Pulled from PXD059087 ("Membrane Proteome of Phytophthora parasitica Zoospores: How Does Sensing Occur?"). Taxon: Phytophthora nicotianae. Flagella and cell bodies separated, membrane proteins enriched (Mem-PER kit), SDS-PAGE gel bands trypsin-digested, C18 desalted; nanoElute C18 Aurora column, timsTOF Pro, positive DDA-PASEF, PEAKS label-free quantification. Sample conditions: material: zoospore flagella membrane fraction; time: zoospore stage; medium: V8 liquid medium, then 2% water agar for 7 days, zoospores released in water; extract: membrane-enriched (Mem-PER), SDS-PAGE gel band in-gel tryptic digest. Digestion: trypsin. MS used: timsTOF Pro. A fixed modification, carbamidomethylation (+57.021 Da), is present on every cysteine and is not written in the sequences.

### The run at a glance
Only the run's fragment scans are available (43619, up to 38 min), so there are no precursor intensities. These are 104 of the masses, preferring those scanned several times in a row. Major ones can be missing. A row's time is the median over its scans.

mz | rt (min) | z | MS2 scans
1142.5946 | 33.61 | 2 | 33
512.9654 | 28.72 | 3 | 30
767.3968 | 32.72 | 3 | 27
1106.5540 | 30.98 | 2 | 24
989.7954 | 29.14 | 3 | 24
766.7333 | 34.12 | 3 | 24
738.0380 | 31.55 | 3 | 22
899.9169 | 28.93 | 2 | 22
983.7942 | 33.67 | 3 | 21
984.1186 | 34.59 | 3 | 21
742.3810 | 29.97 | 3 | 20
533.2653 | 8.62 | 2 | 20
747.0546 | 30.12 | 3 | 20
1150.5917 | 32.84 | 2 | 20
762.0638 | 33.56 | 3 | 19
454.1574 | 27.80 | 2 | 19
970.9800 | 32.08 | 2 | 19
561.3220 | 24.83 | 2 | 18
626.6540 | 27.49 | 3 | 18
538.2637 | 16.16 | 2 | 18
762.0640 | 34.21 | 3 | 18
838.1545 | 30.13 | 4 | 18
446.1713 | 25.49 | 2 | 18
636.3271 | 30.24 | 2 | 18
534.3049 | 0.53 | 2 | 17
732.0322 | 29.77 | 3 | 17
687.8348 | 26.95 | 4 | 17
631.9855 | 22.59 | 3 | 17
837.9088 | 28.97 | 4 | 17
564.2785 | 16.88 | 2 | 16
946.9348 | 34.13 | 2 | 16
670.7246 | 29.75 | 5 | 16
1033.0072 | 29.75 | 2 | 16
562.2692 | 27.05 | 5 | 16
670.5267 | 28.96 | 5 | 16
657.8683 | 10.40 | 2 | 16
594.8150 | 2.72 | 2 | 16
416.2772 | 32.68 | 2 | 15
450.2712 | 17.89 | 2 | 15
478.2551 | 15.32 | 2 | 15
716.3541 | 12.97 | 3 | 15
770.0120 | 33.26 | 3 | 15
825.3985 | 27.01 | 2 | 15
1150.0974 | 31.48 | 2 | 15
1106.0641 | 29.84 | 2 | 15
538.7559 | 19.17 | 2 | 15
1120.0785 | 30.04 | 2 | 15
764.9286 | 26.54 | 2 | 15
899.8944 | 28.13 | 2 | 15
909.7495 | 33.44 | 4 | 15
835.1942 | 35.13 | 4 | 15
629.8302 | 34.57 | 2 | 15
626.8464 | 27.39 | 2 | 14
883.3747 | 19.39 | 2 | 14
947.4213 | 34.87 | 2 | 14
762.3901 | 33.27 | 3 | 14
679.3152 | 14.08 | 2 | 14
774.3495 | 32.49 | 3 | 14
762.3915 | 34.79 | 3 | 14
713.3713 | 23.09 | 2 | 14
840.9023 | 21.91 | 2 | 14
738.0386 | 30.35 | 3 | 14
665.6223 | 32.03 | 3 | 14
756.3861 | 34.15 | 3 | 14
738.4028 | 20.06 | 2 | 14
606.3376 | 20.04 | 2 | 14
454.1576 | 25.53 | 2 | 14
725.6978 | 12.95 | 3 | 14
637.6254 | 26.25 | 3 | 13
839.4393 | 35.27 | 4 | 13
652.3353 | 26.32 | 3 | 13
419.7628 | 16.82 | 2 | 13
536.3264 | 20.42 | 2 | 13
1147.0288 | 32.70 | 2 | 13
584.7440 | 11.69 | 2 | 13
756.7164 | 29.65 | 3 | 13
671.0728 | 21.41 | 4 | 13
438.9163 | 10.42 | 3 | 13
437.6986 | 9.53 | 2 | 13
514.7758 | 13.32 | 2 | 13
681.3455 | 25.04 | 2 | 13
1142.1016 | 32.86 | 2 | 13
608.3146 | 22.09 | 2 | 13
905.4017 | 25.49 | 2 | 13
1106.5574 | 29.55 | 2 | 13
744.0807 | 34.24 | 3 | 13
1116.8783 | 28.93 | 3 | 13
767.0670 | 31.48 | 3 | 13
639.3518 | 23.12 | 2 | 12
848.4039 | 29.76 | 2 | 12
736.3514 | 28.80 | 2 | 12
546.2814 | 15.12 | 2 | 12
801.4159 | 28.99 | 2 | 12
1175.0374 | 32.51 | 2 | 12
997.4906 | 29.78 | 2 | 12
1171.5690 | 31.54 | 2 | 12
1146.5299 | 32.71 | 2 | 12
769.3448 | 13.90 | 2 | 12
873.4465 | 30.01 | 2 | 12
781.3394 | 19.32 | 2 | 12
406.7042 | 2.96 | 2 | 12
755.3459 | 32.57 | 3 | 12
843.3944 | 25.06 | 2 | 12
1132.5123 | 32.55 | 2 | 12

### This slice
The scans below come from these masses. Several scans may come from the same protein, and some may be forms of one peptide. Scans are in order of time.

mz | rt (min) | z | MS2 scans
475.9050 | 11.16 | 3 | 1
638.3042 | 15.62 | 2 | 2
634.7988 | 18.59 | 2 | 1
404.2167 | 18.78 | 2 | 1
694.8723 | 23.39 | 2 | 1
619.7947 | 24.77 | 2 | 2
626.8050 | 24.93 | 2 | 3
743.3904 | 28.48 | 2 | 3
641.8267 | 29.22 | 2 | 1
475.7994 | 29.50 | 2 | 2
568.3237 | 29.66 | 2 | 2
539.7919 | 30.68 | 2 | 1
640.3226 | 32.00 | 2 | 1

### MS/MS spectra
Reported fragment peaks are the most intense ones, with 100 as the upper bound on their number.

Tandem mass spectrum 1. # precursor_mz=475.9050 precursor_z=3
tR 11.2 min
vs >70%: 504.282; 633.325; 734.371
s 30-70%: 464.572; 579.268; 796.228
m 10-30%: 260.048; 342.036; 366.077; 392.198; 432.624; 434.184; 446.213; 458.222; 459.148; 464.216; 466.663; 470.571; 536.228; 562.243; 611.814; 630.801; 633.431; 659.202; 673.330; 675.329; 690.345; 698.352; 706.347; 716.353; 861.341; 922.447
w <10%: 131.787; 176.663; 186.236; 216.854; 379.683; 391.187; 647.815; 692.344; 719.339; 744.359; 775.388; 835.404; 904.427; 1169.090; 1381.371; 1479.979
Peak assignments:
- y4, 504.282
- y5, 633.325
- y6, 734.371
- b5, 579.268
- b6, 692.344
- b8, 922.447
- y6-H2O, 716.353
- y10-H2O++, 611.814
- b4-NH3, 434.184
- b5-NH3, 562.243
- b6-NH3, 675.329
- b7-H2O, 775.388
- b8-H2O, 904.427
Proposed sequence: ANHQQLTELTDR
Est. probability: 90%
Source protein: Syntaxin-12 (AM587_10015980, W2LKZ6)

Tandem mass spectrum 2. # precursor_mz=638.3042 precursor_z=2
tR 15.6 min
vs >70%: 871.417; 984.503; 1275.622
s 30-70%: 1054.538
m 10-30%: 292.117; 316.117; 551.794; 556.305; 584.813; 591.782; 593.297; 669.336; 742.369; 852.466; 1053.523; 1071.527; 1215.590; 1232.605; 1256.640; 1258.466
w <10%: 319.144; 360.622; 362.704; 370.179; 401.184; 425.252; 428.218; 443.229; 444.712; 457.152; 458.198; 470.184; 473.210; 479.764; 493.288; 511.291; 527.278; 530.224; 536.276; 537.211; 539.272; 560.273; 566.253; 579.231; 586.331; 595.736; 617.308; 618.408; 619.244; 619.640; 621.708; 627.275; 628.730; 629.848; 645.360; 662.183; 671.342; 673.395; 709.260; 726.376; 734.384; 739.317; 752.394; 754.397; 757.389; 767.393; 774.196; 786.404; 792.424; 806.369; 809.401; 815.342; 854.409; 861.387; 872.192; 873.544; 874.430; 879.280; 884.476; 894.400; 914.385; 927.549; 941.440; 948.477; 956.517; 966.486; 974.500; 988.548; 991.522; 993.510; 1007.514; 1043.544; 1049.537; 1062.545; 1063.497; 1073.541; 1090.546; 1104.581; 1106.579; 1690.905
Peak assignments:
- y3, 292.117
- b4, 443.229
- b5, 556.305
- b6, 671.342
- b7, 742.369
- b8, 871.417
- b9, 984.503
- b10, 1071.527
- b10++, 536.276
- b5-NH3, 539.272
- b9-H2O, 966.486
- b10-H2O, 1053.523
- b11-H2O++, 591.782
- a10, 1043.544
- internal DAE, 316.117
- internal GQEL, 428.218
Proposed sequence: KGQELDAEISEG
Est. probability: 99%
Source protein: Adenylate kinase 7 (AM587_10008283, W2H5L5)

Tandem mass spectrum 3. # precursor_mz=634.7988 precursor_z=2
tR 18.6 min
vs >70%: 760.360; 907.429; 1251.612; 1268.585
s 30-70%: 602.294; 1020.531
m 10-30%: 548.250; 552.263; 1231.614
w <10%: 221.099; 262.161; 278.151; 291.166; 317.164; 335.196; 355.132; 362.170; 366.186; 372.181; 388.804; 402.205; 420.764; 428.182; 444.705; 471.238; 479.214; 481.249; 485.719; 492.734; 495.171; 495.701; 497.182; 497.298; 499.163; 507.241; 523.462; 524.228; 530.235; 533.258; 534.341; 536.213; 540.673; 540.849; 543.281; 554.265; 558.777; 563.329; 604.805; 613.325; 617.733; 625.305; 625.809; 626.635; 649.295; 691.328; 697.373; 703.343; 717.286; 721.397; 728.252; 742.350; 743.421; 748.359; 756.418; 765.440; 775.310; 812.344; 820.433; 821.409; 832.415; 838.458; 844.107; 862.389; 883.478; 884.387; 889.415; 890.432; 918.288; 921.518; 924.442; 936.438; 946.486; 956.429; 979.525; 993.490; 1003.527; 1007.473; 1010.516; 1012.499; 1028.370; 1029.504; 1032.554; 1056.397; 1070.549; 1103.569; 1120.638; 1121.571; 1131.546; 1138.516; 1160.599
Peak assignments:
- y5, 602.294
- y6, 703.343
- y7, 760.360
- y8, 907.429
- y9, 1020.531
- y10, 1121.571
- b3, 362.170
- b9, 1007.473
- y7-H2O, 742.350
- y8-H2O, 889.415
- y10-H2O, 1103.569
- b5-H2O, 548.250
- b6-H2O, 649.295
- a2, 221.099
- precursor-H2O++, 625.809
- internal PQDS, 428.182
Proposed sequence: M[Oxidation]TLFGTPQDSR
Est. probability: 95%
Source protein: Syntaxin-12 (AM587_10015980, W2LKZ6)

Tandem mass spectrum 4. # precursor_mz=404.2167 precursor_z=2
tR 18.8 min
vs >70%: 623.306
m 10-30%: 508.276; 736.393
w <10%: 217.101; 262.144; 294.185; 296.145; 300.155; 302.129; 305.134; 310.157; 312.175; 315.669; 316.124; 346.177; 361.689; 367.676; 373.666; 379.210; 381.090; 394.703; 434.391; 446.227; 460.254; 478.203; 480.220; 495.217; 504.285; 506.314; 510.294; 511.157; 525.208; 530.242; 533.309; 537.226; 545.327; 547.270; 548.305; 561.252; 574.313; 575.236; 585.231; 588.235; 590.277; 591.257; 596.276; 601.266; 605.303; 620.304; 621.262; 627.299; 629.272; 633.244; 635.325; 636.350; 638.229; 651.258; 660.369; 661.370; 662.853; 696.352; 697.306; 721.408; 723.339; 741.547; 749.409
Peak assignments:
- y2, 262.144
- y4, 508.276
- y5, 623.306
- y6, 736.393
- b3, 300.155
- y5-H2O, 605.303
Proposed sequence: ALDFVDK
Est. probability: 80%
Source protein: NADP-dependent oxidoreductase domain-containing protein (L916_03164, W2JKS6), if the peptide is right

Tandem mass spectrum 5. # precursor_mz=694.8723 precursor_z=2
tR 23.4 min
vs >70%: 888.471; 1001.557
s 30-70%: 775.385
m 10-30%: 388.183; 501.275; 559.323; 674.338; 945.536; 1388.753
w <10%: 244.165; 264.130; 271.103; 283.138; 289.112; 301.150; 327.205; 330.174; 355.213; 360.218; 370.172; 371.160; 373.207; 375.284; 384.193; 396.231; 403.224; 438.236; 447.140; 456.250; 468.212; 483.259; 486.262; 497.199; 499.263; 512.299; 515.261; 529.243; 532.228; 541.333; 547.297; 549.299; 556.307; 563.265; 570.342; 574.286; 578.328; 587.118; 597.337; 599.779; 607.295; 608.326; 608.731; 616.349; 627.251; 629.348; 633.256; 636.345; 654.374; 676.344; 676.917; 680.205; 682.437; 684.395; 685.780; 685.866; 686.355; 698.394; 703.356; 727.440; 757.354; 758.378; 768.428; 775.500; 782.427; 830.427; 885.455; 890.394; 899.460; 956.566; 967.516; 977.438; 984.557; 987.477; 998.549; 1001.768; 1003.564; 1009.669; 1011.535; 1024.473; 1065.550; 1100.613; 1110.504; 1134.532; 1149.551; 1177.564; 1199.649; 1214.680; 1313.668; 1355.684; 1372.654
Peak assignments:
- y2, 244.165
- y3, 373.207
- y6, 674.338
- y7, 775.385
- y8, 888.471
- y9, 1001.557
- y10, 1100.613
- y11, 1214.680
- b3, 289.112
- b4, 388.183
- b5, 501.275
- b8, 830.427
- b3-H2O, 271.103
- b4-H2O, 370.172
- b4-NH3, 371.160
- b5-H2O, 483.259
- b9-H2O, 899.460
- precursor-H2O++, 685.866
- precursor-NH3++, 686.355
- internal SNV-H2O, 283.138
- internal SNV, 301.150
- internal NVL, 327.205
Proposed sequence: SSNVLLTDSVEPK
Est. probability: 99%
Source protein: a variant or close relative of Protein kinase domain-containing protein (AM587_10002850, A0A0W8BWU0)

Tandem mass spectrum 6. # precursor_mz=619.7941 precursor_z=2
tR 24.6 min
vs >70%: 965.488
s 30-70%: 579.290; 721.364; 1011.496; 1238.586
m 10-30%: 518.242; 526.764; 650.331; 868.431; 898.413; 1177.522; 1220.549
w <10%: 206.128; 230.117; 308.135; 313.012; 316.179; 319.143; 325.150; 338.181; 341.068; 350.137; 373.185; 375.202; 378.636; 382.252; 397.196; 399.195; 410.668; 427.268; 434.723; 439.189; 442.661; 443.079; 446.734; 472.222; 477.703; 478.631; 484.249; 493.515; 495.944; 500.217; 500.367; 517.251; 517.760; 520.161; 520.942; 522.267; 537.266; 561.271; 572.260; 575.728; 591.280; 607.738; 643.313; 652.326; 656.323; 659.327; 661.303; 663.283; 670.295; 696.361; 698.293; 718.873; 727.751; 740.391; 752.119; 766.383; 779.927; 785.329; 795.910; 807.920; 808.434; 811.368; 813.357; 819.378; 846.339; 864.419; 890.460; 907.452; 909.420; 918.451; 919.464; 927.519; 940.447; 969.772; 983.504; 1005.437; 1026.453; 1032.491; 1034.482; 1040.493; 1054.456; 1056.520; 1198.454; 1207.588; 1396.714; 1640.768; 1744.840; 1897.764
Peak assignments:
- y3, 375.202
- y4, 522.267
- y5, 579.290
- y6, 650.331
- y7, 721.364
- y8, 868.431
- y8++, 434.723
- y9, 965.488
- y10++, 526.764
- y5-H2O, 561.271
- y10-H2O++, 517.760
- y10-NH3++, 518.242
- b5-H2O, 500.217
- precursor, 1238.586
Proposed sequence: EGSPFAAGFAER
Est. probability: 99%
Source protein: NADP-dependent oxidoreductase domain-containing protein (L916_03164, W2JKS6)

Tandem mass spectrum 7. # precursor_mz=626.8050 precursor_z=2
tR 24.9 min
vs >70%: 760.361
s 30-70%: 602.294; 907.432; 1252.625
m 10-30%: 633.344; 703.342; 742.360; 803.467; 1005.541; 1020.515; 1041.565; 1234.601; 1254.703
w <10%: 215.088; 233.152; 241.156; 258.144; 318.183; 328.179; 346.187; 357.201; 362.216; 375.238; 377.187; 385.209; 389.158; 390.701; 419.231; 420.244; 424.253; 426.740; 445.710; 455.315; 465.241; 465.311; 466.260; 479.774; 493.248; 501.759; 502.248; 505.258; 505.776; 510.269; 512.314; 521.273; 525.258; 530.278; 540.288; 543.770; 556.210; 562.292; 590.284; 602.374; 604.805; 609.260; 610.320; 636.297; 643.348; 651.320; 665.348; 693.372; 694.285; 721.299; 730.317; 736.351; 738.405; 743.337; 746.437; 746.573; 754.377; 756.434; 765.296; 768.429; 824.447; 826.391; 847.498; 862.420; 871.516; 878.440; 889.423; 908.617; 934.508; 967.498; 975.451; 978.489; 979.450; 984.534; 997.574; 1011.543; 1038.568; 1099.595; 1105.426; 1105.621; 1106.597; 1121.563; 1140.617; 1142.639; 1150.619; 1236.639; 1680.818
Compared with scan 3, the neutral mass is about 15.99 Da lighter. Recurring here: that scan's y5, y6, y7, y8, y9 and y10.
Peak assignments:
- y5, 602.294
- y6, 703.342
- y7, 760.361
- y8, 907.432
- y9, 1020.515
- y10, 1121.563
- b4, 493.248
- b6, 651.320
- y7-NH3, 743.337
- y8-H2O, 889.423
- y8-NH3++, 445.710
- y9-H2O++, 501.759
- y9-NH3++, 502.248
- b2-H2O, 215.088
- a3, 318.183
- internal TLFG, 419.231
Proposed sequence: MTLFGTPQDSR
Est. probability: 99%
Source protein: Syntaxin-12 (AM587_10015980, W2LKZ6)
Probable second peptide in the scan: IVGDIIVNGEPK (2+, m/z 627.36): b4 385.209, y6 643.348, y9 984.534, y10 1041.565

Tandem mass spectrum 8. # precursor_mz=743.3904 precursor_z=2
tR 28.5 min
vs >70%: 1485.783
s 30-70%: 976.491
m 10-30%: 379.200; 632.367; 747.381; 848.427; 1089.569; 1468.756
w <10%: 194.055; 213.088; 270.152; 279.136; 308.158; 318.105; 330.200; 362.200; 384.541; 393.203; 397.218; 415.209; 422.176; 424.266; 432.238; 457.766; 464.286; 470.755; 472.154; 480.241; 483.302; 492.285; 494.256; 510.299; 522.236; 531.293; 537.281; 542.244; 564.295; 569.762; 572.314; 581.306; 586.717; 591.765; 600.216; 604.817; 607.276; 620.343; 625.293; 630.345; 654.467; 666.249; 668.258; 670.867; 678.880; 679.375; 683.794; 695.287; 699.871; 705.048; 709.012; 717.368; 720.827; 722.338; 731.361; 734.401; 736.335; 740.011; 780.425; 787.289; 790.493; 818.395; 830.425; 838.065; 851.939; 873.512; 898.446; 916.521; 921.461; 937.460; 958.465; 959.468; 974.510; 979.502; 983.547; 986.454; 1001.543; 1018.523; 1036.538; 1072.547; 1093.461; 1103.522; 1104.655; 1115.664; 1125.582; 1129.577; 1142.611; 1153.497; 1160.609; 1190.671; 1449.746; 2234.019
Peak assignments:
- y3, 432.238
- y6, 747.381
- y7, 848.427
- y8, 976.491
- y9, 1089.569
- y10, 1160.609
- y11++, 630.345
- b5, 510.299
- b11, 1125.582
- y3-NH3, 415.209
- y7-H2O, 830.425
- y8-NH3, 959.468
- y8-NH3++, 480.241
- y9-NH3, 1072.547
- y10-H2O, 1142.611
- b3-H2O, 308.158
- b4-H2O, 379.200
- b5-H2O, 492.285
- b6-H2O, 620.343
- b9-H2O, 937.460
- b10-H2O, 1036.538
- precursor, 1485.783
Proposed sequence: EPVALQTDTVAWR
Est. probability: 99%
Source protein: Adenylate kinase 7 (AM587_10008283, W2H5L5)

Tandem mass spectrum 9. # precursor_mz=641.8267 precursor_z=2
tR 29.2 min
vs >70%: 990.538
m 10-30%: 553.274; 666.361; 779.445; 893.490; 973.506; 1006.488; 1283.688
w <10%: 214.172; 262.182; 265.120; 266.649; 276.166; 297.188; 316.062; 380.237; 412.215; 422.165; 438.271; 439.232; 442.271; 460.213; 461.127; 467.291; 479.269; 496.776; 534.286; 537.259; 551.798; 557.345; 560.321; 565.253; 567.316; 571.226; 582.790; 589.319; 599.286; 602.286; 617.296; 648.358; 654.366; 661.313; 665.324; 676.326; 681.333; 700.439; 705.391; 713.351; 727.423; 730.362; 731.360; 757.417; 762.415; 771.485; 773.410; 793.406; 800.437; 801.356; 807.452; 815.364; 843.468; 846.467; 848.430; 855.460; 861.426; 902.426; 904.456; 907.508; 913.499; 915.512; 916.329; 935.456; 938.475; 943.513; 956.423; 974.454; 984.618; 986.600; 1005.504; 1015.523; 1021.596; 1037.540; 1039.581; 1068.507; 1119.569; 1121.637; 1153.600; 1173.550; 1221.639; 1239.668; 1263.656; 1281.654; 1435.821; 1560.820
Peak assignments:
- y2, 276.166
- y3, 439.232
- y4, 553.274
- y5, 666.361
- y6, 779.445
- y7, 893.490
- y8, 990.538
- y9, 1153.600
- b5, 617.296
- y5-H2O, 648.358
- y6-NH3, 762.415
- y8-NH3, 973.506
- b5-H2O, 599.286
- b6-NH3, 713.351
- a2, 265.120
- internal PNLL, 438.271
Proposed sequence: EYPNLLNYTR
Est. probability: 99%
Source protein: Glutathione S-transferase omega protein (AM587_10011724, A0A0W8C706)

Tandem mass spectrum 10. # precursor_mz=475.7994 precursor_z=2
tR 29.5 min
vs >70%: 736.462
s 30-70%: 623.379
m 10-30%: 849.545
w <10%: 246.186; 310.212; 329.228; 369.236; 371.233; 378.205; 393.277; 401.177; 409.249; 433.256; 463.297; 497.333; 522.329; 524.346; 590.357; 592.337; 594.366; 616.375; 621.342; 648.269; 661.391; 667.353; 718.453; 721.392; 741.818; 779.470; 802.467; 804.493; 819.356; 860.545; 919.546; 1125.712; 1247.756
Peak assignments:
- y2, 246.186
- y3, 409.249
- y4, 522.329
- y5, 623.379
- y6, 736.462
- y7, 849.545
- b7, 804.493
- y6-H2O, 718.453
- b3-H2O, 310.212
- b5-H2O, 524.346
- internal TLY, 378.205
Proposed sequence: TLITLYVK
Est. probability: 99%
Source protein: Glutathione S-transferase omega protein (AM587_10011724, A0A0W8C706)

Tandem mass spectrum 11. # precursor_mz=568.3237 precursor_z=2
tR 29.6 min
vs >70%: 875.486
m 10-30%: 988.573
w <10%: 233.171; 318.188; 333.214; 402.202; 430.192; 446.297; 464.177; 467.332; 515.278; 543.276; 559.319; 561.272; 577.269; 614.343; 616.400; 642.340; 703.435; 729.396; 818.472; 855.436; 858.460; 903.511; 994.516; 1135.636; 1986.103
Peak assignments:
- y3, 333.214
- y4, 446.297
- y6, 616.400
- y7, 703.435
- y8, 818.472
- y9, 875.486
- y10, 988.573
- b6, 577.269
- y9-NH3, 858.460
- precursor-H2O++, 559.319
- precursor, 1135.636
Proposed sequence: FLGDSGLLVSK
Est. probability: 99%
Source protein: NADP-dependent oxidoreductase domain-containing protein (L916_03164, W2JKS6)

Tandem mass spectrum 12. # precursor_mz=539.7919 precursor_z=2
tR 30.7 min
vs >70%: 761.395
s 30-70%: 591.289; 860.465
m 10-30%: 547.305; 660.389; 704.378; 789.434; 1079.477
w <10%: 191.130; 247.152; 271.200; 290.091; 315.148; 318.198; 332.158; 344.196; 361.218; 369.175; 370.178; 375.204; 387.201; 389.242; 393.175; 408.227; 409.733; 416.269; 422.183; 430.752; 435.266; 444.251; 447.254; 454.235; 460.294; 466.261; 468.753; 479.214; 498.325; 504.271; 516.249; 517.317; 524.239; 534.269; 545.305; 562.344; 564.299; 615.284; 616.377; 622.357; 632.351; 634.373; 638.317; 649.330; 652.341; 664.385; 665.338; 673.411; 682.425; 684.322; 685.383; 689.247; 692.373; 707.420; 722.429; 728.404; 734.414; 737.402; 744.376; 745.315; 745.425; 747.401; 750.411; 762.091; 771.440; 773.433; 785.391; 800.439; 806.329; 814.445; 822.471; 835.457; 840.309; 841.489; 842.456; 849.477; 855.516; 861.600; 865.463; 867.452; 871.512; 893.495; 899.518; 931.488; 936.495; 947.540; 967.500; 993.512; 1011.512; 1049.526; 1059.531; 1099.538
Peak assignments:
- y3, 387.201
- y4, 534.269
- y5, 591.289
- y6, 704.378
- y7, 761.395
- y8, 860.465
- y9++, 504.271
- b4, 375.204
- b6, 545.305
- b7, 692.373
- b8, 789.434
- y3-NH3, 370.178
- y7-NH3, 744.376
- y8-H2O, 842.456
- a6, 517.317
- a7, 664.385
Proposed sequence: AFVGIGFPDR
Est. probability: 99%
Source protein: NECAP PHear domain-containing protein (L914_07492, W2NGX9)

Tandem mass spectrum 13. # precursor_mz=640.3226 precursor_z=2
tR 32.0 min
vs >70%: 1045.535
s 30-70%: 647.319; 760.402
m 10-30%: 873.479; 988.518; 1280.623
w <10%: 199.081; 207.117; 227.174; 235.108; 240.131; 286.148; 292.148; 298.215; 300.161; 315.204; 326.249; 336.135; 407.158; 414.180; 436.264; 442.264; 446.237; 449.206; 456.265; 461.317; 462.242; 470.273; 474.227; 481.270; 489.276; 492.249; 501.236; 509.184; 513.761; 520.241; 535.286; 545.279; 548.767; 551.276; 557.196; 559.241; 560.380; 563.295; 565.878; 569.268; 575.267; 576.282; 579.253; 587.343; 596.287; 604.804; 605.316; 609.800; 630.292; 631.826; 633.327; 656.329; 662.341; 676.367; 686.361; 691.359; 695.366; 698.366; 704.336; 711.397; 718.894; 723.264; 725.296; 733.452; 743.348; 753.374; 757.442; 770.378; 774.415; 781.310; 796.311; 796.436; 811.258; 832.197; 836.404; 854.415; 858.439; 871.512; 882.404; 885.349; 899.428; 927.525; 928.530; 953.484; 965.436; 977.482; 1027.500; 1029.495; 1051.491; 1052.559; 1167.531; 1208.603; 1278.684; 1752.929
Peak assignments:
- y3, 462.242
- y4, 576.282
- y5, 647.319
- y6, 760.402
- y7, 873.479
- y8, 988.518
- y9, 1045.535
- y10, 1208.603
- y10++, 604.804
- b2, 235.108
- b4, 407.158
- b5, 520.241
- b6, 633.327
- y5-NH3, 630.292
- y10-NH3++, 596.287
- b7-H2O, 686.361
- a5, 492.249
- internal LLA, 298.215
- internal YGDL, 449.206
Proposed sequence: AYGDLLANWEK
Est. probability: 99%
Source protein: Ubiquitin carboxyl-terminal hydrolase 3 (AM587_10007539, A0A0W8DZJ2)

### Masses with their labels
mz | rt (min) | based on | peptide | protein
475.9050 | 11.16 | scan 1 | ANHQQLTELTDR | Syntaxin-12 (W2LKZ6)
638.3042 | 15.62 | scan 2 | KGQELDAEISEG | Adenylate kinase 7 (W2H5L5)
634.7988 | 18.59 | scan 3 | M[Oxidation]TLFGTPQDSR | Syntaxin-12 (W2LKZ6)
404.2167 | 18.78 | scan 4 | ALDFVDK (uncertain) | NADP-dependent oxidoreductase domain-containing protein (W2JKS6), if the peptide is right
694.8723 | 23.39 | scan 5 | SSNVLLTDSVEPK | a variant or close relative of Protein kinase domain-containing protein (A0A0W8BWU0)
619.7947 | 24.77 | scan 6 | EGSPFAAGFAER | NADP-dependent oxidoreductase domain-containing protein (W2JKS6)
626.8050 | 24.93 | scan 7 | MTLFGTPQDSR | Syntaxin-12 (W2LKZ6)
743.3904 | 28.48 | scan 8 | EPVALQTDTVAWR | Adenylate kinase 7 (W2H5L5)
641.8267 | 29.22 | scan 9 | EYPNLLNYTR | Glutathione S-transferase omega protein (A0A0W8C706)
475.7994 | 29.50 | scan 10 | TLITLYVK | Glutathione S-transferase omega protein (A0A0W8C706)
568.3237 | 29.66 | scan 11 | FLGDSGLLVSK | NADP-dependent oxidoreductase domain-containing protein (W2JKS6)
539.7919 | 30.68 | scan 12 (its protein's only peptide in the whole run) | AFVGIGFPDR | NECAP PHear domain-containing protein (W2NGX9) (rests on one peptide)
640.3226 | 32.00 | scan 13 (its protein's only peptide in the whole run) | AYGDLLANWEK | Ubiquitin carboxyl-terminal hydrolase 3 (A0A0W8DZJ2) (rests on one peptide)

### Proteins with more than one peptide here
- Scans 1, 3 and 7: 2 peptides of Syntaxin-12 (AM587_10015980, W2LKZ6). These scans cover residues 75-97 of its 295 residues.
- Scans 2 and 8: 2 peptides of Adenylate kinase 7 (AM587_10008283, W2H5L5). These scans cover residues 60-72 and 769-780 of its 780 residues.
- Scans 6 and 11: 2 peptides of NADP-dependent oxidoreductase domain-containing protein (L916_03164, W2JKS6). These scans cover residues 48-58 and 288-299 of its 389 residues. Scan 4 may belong here too.
- Scans 9 and 10: 2 peptides of Glutathione S-transferase omega protein (AM587_10011724, A0A0W8C706). These scans cover residues 55-62 and 277-286 of its 354 residues.